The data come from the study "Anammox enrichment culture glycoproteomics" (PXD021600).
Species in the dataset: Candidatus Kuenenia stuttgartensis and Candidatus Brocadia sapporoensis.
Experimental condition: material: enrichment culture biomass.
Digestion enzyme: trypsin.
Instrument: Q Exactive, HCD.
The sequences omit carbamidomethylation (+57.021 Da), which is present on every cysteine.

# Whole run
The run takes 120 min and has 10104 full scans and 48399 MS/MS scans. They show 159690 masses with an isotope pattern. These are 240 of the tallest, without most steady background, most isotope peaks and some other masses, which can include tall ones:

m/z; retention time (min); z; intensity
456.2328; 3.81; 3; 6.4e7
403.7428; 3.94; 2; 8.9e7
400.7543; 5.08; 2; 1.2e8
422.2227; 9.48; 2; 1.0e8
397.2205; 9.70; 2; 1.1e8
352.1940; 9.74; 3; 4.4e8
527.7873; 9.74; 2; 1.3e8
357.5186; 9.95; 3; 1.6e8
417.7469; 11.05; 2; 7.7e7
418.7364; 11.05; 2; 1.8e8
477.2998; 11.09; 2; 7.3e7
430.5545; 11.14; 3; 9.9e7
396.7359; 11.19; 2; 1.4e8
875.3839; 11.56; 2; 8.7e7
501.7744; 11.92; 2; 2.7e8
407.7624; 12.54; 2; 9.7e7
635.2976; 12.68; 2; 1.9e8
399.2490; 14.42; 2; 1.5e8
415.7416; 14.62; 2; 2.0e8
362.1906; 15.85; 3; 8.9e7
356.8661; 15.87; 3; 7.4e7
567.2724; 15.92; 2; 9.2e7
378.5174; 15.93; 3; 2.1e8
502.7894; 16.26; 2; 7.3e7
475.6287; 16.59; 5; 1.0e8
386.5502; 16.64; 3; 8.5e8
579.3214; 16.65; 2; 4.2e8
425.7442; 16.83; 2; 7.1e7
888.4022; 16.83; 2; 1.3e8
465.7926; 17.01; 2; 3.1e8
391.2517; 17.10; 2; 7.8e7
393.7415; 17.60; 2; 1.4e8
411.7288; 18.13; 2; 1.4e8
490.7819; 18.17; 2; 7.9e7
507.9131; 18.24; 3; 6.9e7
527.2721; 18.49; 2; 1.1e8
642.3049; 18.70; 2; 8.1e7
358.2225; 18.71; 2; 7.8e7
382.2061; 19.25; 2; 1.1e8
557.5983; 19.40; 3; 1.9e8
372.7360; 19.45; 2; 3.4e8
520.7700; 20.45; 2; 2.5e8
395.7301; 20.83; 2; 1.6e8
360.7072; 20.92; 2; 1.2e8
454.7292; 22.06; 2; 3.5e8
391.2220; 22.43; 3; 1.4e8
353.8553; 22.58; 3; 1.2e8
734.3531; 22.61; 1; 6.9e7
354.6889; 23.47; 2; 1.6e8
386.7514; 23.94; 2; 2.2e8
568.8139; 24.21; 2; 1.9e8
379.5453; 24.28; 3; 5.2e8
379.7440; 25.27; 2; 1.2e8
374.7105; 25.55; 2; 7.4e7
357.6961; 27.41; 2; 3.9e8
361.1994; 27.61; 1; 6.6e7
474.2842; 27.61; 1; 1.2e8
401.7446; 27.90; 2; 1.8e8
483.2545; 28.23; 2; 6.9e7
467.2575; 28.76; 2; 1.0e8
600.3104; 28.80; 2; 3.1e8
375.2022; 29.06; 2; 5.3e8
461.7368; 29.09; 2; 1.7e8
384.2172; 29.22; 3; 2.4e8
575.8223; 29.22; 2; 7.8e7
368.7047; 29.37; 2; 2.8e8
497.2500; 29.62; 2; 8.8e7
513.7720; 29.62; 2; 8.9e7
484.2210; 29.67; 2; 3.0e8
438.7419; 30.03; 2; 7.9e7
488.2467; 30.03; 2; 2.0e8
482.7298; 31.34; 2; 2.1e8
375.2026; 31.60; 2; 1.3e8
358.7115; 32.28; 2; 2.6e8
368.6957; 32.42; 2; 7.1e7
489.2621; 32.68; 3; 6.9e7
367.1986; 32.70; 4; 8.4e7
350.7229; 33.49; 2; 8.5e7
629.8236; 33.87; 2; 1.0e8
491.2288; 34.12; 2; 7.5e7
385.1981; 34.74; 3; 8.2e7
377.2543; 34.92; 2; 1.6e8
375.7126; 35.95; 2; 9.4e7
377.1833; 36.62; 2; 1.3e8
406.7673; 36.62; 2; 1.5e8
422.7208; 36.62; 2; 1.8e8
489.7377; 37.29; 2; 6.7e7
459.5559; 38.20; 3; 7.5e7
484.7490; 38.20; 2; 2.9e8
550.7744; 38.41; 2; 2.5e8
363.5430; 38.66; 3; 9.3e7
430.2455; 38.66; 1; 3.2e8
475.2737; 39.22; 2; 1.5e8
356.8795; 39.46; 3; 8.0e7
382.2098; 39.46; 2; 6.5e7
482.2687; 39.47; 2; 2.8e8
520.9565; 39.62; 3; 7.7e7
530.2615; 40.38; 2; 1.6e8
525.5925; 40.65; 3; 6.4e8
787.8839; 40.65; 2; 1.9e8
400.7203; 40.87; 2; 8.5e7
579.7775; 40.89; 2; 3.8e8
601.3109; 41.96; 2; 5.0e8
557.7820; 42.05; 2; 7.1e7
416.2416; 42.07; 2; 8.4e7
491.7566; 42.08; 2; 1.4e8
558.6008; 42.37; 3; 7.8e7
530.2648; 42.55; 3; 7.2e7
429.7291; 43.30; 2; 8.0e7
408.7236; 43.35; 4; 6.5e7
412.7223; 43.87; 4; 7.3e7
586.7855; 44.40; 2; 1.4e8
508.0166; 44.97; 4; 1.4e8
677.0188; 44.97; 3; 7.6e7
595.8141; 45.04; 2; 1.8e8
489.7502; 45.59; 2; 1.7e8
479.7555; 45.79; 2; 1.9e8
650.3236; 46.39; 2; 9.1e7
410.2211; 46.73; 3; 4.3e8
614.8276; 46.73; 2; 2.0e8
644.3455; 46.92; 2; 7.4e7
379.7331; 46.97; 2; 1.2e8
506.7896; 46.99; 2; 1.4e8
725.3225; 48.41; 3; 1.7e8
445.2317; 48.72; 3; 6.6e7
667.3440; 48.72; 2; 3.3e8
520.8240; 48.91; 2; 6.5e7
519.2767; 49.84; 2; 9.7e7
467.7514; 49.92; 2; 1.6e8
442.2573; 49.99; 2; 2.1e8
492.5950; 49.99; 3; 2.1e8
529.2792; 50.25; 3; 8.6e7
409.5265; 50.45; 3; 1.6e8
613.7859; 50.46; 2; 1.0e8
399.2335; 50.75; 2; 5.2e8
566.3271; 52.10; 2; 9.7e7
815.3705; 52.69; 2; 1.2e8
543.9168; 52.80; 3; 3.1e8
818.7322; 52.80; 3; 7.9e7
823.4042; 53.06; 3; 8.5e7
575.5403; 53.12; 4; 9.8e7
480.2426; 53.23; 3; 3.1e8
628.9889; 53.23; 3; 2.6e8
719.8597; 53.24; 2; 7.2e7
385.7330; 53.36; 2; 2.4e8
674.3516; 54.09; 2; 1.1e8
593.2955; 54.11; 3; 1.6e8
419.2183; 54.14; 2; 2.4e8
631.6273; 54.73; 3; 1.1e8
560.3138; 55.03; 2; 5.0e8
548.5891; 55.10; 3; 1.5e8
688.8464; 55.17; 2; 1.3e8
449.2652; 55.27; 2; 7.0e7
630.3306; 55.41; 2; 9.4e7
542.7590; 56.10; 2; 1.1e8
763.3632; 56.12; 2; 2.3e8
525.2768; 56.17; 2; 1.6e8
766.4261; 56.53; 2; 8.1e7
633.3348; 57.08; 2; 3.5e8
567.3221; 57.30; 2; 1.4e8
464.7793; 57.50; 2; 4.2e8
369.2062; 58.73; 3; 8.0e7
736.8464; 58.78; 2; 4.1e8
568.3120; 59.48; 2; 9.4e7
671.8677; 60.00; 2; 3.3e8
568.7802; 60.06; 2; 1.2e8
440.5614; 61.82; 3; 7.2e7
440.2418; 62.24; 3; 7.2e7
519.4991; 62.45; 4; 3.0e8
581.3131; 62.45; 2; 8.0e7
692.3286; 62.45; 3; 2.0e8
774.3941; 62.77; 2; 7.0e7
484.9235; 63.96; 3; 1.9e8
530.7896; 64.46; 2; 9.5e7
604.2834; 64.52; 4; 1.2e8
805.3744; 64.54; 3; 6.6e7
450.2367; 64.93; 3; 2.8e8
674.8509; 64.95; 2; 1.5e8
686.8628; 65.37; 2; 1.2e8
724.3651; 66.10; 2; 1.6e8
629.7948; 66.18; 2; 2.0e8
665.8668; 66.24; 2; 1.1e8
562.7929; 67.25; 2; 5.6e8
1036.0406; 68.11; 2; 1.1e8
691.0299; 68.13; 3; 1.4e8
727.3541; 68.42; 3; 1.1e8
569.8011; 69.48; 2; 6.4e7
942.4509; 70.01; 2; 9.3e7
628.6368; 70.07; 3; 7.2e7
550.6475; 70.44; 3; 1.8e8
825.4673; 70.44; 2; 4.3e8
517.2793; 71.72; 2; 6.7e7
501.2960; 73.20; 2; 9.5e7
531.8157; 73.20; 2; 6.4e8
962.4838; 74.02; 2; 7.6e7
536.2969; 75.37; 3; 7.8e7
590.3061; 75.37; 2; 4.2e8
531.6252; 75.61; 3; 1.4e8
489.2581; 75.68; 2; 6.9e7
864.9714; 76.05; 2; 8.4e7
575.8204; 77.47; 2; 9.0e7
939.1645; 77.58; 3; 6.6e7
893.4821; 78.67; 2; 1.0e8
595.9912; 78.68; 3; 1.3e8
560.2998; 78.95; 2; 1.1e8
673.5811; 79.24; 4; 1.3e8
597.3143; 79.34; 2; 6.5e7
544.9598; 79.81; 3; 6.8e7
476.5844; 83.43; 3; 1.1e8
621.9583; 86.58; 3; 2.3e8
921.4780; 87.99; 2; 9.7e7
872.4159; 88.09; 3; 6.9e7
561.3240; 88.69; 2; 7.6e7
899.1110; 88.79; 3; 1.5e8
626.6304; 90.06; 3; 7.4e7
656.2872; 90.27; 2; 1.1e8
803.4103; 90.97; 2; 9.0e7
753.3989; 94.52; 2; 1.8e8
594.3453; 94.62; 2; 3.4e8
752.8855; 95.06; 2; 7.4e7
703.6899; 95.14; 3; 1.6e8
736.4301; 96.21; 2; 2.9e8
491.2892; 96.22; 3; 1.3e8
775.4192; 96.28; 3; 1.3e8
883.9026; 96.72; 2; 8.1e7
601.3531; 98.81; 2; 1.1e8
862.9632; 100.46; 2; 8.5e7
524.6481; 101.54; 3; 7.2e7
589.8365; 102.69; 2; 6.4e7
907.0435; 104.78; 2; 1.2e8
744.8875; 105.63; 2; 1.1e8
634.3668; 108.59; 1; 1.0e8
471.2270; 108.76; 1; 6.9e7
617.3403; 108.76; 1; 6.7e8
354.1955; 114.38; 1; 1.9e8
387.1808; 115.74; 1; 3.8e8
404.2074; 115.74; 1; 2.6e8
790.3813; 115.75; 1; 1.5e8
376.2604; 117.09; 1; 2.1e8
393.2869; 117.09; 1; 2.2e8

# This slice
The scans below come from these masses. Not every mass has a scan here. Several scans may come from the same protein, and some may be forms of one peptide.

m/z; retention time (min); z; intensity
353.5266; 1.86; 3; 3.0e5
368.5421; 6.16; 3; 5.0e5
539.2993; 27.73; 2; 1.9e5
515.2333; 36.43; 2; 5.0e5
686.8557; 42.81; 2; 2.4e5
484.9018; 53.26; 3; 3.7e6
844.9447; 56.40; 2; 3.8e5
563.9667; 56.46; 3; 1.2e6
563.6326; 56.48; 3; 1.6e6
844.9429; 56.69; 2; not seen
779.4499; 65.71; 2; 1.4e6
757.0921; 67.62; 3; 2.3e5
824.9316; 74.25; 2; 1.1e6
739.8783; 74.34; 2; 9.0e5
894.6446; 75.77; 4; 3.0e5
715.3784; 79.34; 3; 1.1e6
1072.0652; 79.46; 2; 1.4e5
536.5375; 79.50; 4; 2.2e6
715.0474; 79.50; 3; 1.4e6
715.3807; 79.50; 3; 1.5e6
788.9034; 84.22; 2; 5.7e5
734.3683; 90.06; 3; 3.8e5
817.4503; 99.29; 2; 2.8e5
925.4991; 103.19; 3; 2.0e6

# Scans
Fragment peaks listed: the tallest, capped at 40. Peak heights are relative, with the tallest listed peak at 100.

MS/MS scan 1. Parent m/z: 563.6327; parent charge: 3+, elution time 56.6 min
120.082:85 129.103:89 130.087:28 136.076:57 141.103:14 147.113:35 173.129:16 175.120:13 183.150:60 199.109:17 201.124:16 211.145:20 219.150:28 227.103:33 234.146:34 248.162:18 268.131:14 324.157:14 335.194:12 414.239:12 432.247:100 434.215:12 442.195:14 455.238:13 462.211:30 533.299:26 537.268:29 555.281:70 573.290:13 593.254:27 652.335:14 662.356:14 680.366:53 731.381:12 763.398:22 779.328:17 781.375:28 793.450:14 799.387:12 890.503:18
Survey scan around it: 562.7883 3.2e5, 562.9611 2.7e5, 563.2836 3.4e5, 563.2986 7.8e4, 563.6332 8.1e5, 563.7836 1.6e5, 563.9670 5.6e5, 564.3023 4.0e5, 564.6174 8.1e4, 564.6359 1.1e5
Matches:
  ESDKLPEPIFTPSTK	very strong, 99%
Labelled peaks: 432.247 -> y4 | 129.103 -> y1-H2O | 120.082 -> imm F | 555.281 -> b5-H2O | 183.150 -> int. LP-CO | 680.366 -> y6 | 147.113 -> y1 | 227.103 -> int. PE | 130.087 -> y1-NH3 | 781.375 -> b7-H2O | 533.299 -> y5 | 211.145 -> int. LP | 890.503 -> y8 | 248.162 -> y2 | 199.109 -> int. TP | 662.356 -> y6-H2O | 442.195 -> b4-H2O | 324.157 -> int. PEP | 793.450 -> y7 | 652.335 -> b6-H2O | 573.290 -> b5 | 414.239 -> y4-H2O | 335.194 -> y3 | 799.387 -> b7

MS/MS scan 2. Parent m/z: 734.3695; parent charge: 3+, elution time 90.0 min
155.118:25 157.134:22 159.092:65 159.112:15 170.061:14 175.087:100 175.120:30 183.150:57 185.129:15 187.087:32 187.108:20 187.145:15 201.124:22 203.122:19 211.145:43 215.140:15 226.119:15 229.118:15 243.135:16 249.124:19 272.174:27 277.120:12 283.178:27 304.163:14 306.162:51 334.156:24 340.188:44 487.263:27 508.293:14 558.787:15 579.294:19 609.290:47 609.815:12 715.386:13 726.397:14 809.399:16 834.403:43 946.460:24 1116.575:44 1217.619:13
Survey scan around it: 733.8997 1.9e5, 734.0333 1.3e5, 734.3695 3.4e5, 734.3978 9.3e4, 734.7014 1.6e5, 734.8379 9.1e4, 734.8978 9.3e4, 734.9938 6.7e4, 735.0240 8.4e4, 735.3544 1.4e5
Matches:
  FWPLEFYTPGKPQPSYDK at M+1	strong, 90%
Labelled peaks: 159.092 -> imm W | 306.162 -> a2 | 609.290 -> y5 | 1116.575 -> y10 | 340.188 -> int. PLE | 834.403 -> y7 | 283.178 -> int. PGK | 334.156 -> b2 | 558.787 -> y10^2 | 508.293 -> int. PGKPQ | 1217.619 -> y11

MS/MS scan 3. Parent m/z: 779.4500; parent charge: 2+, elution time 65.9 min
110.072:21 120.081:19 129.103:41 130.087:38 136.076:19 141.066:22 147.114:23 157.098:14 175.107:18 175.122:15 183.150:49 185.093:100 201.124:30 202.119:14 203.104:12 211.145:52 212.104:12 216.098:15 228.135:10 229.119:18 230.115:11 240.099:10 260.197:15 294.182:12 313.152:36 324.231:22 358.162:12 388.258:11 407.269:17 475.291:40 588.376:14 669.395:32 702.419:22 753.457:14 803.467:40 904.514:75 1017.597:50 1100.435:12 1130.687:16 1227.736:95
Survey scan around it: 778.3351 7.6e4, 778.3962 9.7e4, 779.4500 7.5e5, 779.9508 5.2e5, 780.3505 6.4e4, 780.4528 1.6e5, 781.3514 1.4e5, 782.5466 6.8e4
Matches:
  TTQPLLTTNISQLK	very strong, 99%
Labelled peaks: 185.093 -> b2-H2O | 1227.736 -> y11 | 904.514 -> y8 | 211.145 -> int. PL | 1017.597 -> y9 | 183.150 -> int. PL-CO | 129.103 -> y1-H2O | 475.291 -> y4 | 803.467 -> y7 | 130.087 -> y1-NH3 | 313.152 -> b3-H2O | 669.395 -> y12-H2O^2 | 201.124 -> int. IS | 147.114 -> y1 | 324.231 -> int. PLL | 702.419 -> y6 | 175.107 -> a2 | 1130.687 -> y10 | 260.197 -> y2 | 216.098 -> int. TN | 202.119 -> int. TQ-CO | 588.376 -> y5 | 203.104 -> b2 | 212.104 -> int. TQ-H2O | 388.258 -> y3 | 230.115 -> int. TQ | 228.135 -> int. NI

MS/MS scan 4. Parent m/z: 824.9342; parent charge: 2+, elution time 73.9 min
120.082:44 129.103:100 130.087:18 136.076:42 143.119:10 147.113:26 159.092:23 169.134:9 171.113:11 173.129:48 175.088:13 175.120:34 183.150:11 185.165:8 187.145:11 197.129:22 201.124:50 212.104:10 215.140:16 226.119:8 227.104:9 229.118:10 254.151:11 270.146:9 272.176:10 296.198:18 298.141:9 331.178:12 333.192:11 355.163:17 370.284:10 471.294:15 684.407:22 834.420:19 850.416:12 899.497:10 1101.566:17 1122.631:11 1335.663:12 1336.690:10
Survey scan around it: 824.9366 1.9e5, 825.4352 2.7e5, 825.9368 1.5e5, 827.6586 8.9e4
Matches:
  TVLSFSDNTPAIVER	strong, 90%
Labelled peaks: 201.124 -> b2 | 173.129 -> a2 | 120.082 -> imm F | 175.120 -> y1 | 684.407 -> y6 | 296.198 -> b3-H2O | 1101.566 -> y10 | 1335.663 -> y12 | 899.497 -> y8 | 270.146 -> int. TPA

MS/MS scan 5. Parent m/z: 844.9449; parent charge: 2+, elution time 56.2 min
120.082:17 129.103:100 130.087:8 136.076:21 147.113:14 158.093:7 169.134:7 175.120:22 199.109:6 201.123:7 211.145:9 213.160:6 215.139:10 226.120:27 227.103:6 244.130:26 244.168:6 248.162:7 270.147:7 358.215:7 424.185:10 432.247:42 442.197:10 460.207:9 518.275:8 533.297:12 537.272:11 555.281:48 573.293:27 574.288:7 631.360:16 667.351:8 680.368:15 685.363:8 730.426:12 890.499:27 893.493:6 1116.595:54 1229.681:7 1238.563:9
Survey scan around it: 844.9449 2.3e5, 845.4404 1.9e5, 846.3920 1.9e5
The same neutral mass as scan 1, in a different charge state and at about the same time. The peaks in common include that scan's b5, y1, y2, y4, y5, y6 and y8.
Matches:
  ESDKLPEPIFTPSTK	very strong, 99%
Labelled peaks: 129.103 -> y1-H2O | 1116.595 -> y10 | 555.281 -> b5-H2O | 432.247 -> y4 | 573.293 -> b5 | 890.499 -> y8 | 244.130 -> int. DK | 120.082 -> imm F | 680.368 -> y6 | 147.113 -> y1 | 533.297 -> y5 | 442.197 -> b4-H2O | 460.207 -> b4 | 211.145 -> int. LP | 130.087 -> y1-NH3 | 685.363 -> int. PEPIFT | 358.215 -> int. PIF | 1229.681 -> y11 | 248.162 -> y2 | 199.109 -> int. TP | 227.103 -> int. PE

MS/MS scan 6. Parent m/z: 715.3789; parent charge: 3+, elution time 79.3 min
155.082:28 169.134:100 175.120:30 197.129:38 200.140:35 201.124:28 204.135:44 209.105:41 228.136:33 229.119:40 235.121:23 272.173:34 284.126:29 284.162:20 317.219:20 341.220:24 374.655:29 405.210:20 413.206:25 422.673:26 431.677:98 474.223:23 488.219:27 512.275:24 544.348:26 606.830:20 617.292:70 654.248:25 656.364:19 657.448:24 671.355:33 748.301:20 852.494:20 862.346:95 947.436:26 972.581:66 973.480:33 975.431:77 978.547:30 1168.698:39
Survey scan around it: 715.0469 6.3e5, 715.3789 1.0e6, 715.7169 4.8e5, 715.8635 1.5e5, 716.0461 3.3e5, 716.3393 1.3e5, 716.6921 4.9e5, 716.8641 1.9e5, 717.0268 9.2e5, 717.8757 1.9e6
Matches:
  AHTGHDENIPVSEVINLIGK at M+1	strong, 90%
Labelled peaks: 169.134 -> int. PV-CO | 431.677 -> b8^2 | 862.346 -> b8 | 975.431 -> b9 | 972.581 -> y9 | 204.135 -> y2 | 209.105 -> b2 | 229.119 -> int. EV | 1168.698 -> y11 | 197.129 -> int. PV | 200.140 -> int. NI-CO | 228.136 -> int. NI | 374.655 -> b7^2 | 201.124 -> int. EV-CO | 488.219 -> b9^2 | 422.673 -> b8-H2O^2 | 947.436 -> a9 | 544.348 -> y5 | 413.206 -> int. PVSE | 341.220 -> int. INL | 512.275 -> int. PVSEV | 748.301 -> b7 | 317.219 -> y3 | 284.162 -> int. PVS

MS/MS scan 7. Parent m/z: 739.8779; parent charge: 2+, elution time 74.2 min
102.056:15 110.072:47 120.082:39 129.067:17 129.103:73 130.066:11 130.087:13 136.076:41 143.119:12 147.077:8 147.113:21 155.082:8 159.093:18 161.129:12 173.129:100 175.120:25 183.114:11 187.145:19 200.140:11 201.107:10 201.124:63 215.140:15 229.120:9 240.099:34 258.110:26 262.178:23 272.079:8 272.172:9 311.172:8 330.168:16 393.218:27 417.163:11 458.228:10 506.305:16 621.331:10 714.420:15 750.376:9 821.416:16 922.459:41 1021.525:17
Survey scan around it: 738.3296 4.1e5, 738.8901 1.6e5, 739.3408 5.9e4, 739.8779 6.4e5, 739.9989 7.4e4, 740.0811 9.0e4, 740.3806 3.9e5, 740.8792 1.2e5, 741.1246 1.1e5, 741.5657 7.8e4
Matches: no peptide assigned

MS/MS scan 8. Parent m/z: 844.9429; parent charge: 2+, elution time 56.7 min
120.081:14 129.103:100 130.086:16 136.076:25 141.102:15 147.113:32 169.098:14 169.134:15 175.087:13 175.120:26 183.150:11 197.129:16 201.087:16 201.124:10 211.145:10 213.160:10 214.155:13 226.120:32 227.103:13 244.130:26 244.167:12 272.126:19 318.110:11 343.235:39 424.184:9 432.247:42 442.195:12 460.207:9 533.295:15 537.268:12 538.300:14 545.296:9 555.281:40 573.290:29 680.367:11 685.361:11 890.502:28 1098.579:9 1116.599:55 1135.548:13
Same precursor as scan 5 and at about the same time. The peaks in common include scan 5's b4, b5, y1, y4, y5, y6, y8 and y10.
Matches:
  ESDKLPEPIFTPSTK	very strong, 99%
Labelled peaks: 129.103 -> y1-H2O | 1116.599 -> y10 | 432.247 -> y4 | 555.281 -> b5-H2O | 147.113 -> y1 | 573.290 -> b5 | 890.502 -> y8 | 130.086 -> y1-NH3 | 533.295 -> y5 | 120.081 -> imm F | 442.195 -> b4-H2O | 685.361 -> int. PEPIFT | 680.367 -> y6 | 545.296 -> a5 | 460.207 -> b4 | 1098.579 -> y10-H2O

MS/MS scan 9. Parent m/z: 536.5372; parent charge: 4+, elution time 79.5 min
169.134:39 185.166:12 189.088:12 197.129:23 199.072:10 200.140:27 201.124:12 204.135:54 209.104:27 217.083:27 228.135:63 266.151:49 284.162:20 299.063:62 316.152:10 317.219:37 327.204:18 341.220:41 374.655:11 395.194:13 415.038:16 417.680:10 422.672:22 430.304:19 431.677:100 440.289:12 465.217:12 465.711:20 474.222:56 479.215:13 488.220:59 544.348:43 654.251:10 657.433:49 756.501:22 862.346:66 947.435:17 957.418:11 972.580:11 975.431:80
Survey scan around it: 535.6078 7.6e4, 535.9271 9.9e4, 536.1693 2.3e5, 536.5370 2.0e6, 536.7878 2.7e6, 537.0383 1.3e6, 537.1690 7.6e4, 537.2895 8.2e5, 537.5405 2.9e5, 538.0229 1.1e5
Matches:
  AHTGHDENIPVSEVINLIGK	very strong, 99%
Labelled peaks: 431.677 -> b8^2 | 975.431 -> b9 | 862.346 -> b8 | 228.135 -> int. NI | 488.220 -> b9^2 | 204.135 -> y2 | 266.151 -> int. PVS-H2O | 657.433 -> y6 | 544.348 -> y5 | 341.220 -> int. INL | 169.134 -> int. PV-CO | 317.219 -> y3 | 217.083 -> int. SE | 200.140 -> int. NI-CO | 209.104 -> b2 | 197.129 -> int. PV | 422.672 -> b8-H2O^2 | 756.501 -> y7 | 284.162 -> int. PVS | 430.304 -> y4 | 327.204 -> int. VIN | 947.435 -> a9 | 479.215 -> b9-H2O^2 | 440.289 -> int. VINL | 189.088 -> int. SE-CO | 957.418 -> b9-H2O | 374.655 -> b7^2 | 972.580 -> y9 | 199.072 -> int. SE-H2O | 316.152 -> int. VSE

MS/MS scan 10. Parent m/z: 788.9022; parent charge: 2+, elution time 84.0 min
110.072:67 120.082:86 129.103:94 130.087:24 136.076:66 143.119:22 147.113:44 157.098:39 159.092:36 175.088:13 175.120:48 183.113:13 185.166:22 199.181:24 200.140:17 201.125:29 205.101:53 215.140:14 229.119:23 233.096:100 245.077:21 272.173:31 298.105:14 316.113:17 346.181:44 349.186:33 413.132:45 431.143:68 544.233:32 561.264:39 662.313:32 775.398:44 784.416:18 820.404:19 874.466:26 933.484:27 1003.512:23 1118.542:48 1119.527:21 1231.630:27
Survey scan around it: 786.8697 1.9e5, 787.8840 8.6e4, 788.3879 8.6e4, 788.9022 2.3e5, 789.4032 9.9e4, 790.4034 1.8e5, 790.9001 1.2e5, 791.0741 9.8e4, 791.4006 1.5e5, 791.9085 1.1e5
Matches:
  TMLIDEVLTPDSSR	very strong, 99%
Labelled peaks: 233.096 -> b2 | 205.101 -> a2 | 1118.542 -> y10 | 175.120 -> y1 | 346.181 -> b3 | 775.398 -> y7 | 561.264 -> y5 | 349.186 -> y3 | 662.313 -> y6 | 544.233 -> y5-NH3 | 1231.630 -> y11 | 874.466 -> y8 | 1003.512 -> y9

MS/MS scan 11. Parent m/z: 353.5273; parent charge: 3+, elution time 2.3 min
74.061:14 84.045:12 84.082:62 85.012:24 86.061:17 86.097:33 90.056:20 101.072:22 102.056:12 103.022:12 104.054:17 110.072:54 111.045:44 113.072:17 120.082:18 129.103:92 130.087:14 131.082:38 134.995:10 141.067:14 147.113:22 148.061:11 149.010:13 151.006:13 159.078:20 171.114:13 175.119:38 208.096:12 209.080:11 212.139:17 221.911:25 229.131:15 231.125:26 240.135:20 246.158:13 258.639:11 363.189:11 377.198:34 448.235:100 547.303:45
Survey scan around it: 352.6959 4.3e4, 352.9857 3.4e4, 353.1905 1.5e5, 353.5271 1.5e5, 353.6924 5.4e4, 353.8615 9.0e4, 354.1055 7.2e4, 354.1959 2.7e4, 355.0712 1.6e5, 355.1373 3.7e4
Matches: unassigned

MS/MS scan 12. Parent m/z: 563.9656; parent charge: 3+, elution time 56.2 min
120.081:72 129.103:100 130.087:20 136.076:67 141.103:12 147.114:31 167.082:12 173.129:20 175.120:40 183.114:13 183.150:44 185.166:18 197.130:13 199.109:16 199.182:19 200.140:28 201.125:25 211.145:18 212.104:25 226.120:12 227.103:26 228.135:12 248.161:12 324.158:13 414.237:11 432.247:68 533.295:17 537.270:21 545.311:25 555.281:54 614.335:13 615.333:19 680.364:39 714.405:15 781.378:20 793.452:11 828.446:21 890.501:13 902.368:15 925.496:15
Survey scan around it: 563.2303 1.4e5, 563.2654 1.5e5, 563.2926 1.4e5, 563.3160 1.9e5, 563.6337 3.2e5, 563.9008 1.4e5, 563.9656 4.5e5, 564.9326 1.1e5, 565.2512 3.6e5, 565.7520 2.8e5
Matches:
  ESDKLPEPIFTPSTK at M+1	very strong, 99%
Labelled peaks: 129.103 -> y1-H2O | 120.081 -> imm F | 432.247 -> y4 | 555.281 -> b5-H2O | 680.364 -> y6 | 147.114 -> y1 | 781.378 -> b7-H2O | 130.087 -> y1-NH3 | 533.295 -> y5 | 324.158 -> int. PEP | 890.501 -> y8 | 248.161 -> y2 | 414.237 -> y4-H2O | 793.452 -> y7

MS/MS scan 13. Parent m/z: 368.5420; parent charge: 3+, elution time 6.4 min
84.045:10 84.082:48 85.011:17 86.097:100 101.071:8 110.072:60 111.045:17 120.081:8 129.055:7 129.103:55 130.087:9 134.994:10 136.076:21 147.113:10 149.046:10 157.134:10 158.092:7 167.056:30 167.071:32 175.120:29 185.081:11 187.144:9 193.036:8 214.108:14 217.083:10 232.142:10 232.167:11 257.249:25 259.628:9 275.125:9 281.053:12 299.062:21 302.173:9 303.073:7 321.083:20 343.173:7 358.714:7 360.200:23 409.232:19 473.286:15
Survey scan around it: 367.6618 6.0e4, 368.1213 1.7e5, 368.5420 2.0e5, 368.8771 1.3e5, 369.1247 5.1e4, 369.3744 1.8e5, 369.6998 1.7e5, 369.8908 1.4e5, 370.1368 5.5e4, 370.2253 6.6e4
Matches:
  HHKDILQGR	very strong, 99%
Labelled peaks: 86.097 -> imm L/I | 110.072 -> imm H | 84.082 -> imm K-NH3 | 175.120 -> y1 | 360.200 -> y3 | 473.286 -> y4 | 84.045 -> imm Q-NH3 | 232.142 -> y2 | 259.628 -> b4^2 | 275.125 -> b2 | 101.071 -> imm Q | 343.173 -> y3-NH3 | 158.092 -> y1-NH3

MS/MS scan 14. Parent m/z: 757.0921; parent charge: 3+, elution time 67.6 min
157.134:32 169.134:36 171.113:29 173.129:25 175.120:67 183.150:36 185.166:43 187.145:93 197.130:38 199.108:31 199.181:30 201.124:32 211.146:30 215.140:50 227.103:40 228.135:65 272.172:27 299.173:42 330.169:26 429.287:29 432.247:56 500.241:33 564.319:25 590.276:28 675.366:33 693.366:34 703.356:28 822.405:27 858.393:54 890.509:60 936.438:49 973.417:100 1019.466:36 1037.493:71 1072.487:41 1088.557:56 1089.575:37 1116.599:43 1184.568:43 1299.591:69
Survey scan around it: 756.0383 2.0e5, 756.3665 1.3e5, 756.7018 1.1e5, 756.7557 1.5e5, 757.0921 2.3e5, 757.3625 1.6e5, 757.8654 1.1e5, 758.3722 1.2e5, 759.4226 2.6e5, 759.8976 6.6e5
Matches:
  LPAGLKESDKLPEPIFTPSTK at M+1	weak, 60%
Labelled peaks: 890.509 -> y8 | 432.247 -> y4 | 1116.599 -> y10 | 183.150 -> a2 | 211.146 -> b2

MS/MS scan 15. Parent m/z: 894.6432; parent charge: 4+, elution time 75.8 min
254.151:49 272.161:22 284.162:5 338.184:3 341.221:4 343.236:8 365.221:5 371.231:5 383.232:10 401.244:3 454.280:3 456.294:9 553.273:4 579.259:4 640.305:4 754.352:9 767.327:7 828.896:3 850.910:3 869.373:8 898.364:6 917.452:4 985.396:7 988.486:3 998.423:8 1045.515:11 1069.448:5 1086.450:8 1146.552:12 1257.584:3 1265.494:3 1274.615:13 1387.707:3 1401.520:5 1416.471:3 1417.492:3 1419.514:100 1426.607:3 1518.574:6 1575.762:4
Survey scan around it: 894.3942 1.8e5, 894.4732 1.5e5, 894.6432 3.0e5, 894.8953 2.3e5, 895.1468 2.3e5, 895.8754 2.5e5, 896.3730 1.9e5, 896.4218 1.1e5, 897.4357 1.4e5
Matches: unknown

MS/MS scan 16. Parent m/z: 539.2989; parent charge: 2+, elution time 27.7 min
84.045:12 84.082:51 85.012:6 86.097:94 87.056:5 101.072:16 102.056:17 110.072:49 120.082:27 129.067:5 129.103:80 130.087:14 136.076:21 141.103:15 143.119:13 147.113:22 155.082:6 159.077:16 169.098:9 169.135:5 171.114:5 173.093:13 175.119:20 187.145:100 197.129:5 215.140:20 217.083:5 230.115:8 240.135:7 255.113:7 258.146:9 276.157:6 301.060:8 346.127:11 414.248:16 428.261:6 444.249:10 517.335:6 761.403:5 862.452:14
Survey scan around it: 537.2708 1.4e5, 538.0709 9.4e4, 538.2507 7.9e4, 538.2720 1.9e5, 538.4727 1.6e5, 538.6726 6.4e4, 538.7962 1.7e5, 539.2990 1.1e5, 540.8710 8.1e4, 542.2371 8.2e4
Matches:
  TLTDELKEK at M+1	very strong, 99%
Labelled peaks: 187.145 -> a2 | 86.097 -> imm L/I | 129.103 -> y1-H2O | 84.082 -> imm K-NH3 | 147.113 -> y1 | 215.140 -> b2 | 102.056 -> imm E | 862.452 -> y7 | 130.087 -> y1-NH3 | 84.045 -> imm E-H2O | 346.127 -> int. TDE | 258.146 -> y2-H2O | 276.157 -> y2 | 517.335 -> y4 | 761.403 -> y6 | 197.129 -> b2-H2O

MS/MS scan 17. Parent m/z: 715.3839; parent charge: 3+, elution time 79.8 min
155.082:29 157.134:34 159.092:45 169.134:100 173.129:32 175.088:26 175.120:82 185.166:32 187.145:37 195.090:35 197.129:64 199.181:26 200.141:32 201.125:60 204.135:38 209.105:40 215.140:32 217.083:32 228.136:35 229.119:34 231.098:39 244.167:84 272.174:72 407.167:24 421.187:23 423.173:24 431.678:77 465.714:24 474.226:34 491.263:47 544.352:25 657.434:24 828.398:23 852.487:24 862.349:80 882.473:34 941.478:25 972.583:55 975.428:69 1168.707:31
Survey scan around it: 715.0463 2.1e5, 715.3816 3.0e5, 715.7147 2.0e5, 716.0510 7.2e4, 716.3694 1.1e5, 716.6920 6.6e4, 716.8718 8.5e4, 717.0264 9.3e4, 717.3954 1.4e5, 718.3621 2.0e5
Matches:
  AHTGHDENIPVSEVINLIGK at M+1	strong, 90%
Labelled peaks: 862.349 -> b8 | 431.678 -> b8^2 | 975.428 -> b9 | 972.583 -> y9 | 209.105 -> b2 | 204.135 -> y2 | 1168.707 -> y11 | 175.088 -> b4-H2O^2 | 544.352 -> y5 | 657.434 -> y6

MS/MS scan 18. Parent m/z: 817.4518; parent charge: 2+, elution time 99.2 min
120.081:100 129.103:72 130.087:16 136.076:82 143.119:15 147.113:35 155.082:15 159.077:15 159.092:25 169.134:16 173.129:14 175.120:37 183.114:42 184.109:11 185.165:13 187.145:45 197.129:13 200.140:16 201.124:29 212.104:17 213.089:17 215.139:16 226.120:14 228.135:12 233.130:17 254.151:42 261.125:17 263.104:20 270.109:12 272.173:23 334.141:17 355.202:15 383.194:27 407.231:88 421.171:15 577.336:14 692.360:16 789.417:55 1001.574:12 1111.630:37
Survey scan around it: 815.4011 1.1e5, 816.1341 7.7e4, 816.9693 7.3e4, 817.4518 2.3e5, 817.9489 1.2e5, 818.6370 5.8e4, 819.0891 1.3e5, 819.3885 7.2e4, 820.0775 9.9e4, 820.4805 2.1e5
Matches:
  ISAFDVVLPN(deam)GIPYK	very strong, 99%
Labelled peaks: 120.081 -> imm F | 407.231 -> y3 | 136.076 -> imm Y | 129.103 -> y1-H2O | 789.417 -> y7 | 254.151 -> b3-H2O | 183.114 -> b2-H2O | 147.113 -> y1 | 201.124 -> b2 | 383.194 -> int. LPN(deam)G | 263.104 -> int. FD | 261.125 -> int. PY | 213.089 -> int. PN(deam) | 233.130 -> int. PY-CO | 334.141 -> int. AFD | 130.087 -> y1-NH3 | 692.360 -> y6 | 159.077 -> int. SA | 421.171 -> int. SAFD | 173.129 -> a2 | 577.336 -> y5 | 270.109 -> int. PN(deam)G | 1001.574 -> y9

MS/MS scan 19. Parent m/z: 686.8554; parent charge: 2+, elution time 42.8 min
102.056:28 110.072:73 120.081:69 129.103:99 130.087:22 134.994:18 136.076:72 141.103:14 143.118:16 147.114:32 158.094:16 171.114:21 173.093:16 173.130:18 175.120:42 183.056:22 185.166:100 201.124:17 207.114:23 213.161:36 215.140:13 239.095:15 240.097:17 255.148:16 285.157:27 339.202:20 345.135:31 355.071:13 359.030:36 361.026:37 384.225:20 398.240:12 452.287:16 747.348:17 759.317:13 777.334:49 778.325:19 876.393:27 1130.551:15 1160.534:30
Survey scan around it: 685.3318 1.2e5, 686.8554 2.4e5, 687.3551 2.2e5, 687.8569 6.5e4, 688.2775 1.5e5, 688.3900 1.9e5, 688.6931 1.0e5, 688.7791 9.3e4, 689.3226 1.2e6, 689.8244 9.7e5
Matches:
  VIGNLEWSNQGR	weak, 40%
Labelled peaks: 185.166 -> a2 | 175.120 -> y1 | 213.161 -> b2 | 1160.534 -> y10 | 102.056 -> imm E | 876.393 -> y7 | 285.157 -> int. IGN | 384.225 -> b4 | 747.348 -> y6 | 158.094 -> y1-NH3 | 398.240 -> int. IGNL

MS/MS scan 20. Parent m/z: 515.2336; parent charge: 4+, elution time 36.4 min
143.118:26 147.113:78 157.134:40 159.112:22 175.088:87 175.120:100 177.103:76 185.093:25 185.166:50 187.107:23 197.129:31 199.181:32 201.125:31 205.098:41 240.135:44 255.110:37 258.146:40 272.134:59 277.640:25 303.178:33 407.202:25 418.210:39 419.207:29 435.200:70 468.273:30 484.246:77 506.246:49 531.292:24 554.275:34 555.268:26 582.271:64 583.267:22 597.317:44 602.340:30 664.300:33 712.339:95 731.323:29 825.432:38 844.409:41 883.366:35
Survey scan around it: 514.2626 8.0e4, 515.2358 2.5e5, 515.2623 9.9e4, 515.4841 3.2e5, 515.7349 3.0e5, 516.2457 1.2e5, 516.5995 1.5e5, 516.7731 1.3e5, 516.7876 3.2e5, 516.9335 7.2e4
Matches: no confident match

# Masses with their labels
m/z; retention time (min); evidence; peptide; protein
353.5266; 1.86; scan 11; no label; -
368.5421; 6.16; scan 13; HHKDILQGR; purC
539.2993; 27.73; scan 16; TLTDELKEK at M+1; purC
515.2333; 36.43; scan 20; no label; -
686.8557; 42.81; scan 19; VIGNLEWSNQGR (only a guess); -
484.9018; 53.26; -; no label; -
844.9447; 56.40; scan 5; ESDKLPEPIFTPSTK; purC
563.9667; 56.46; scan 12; ESDKLPEPIFTPSTK at M+1; purC
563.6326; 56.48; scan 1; ESDKLPEPIFTPSTK; purC
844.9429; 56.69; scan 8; ESDKLPEPIFTPSTK; purC
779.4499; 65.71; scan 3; TTQPLLTTNISQLK; purC
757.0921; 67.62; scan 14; LPAGLKESDKLPEPIFTPSTK at M+1 (uncertain); purC, if the peptide is right
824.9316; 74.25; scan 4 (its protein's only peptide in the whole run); TVLSFSDNTPAIVER; Putative membrane protein (Q1PYZ3) (rests on one peptide)
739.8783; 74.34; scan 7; no label; -
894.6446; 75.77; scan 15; no label; -
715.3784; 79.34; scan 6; AHTGHDENIPVSEVINLIGK at M+1; purC
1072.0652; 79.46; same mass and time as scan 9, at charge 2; AHTGHDENIPVSEVINLIGK; purC
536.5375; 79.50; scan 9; AHTGHDENIPVSEVINLIGK; purC
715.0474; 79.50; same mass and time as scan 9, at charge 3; AHTGHDENIPVSEVINLIGK; purC
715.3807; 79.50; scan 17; AHTGHDENIPVSEVINLIGK at M+1; purC
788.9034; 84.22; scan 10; TMLIDEVLTPDSSR; purC
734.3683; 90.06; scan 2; FWPLEFYTPGKPQPSYDK at M+1; purC
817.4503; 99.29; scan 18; ISAFDVVLPN(deam)GIPYK; purC
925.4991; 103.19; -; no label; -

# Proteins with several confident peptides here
- Scans 1, 2, 3, 5, 6, 8, 9, 10, 12, 13, 16, 17 and 18: 8 peptides of Phosphoribosylaminoimidazole-succinocarboxamide synthase (purC, Q1Q117, Kuenenia stuttgartiensis). These scans cover residues 3-16, 41-55, 93-101, 146-189 and 223-254 of its 300 residues. Scan 14 may belong here too.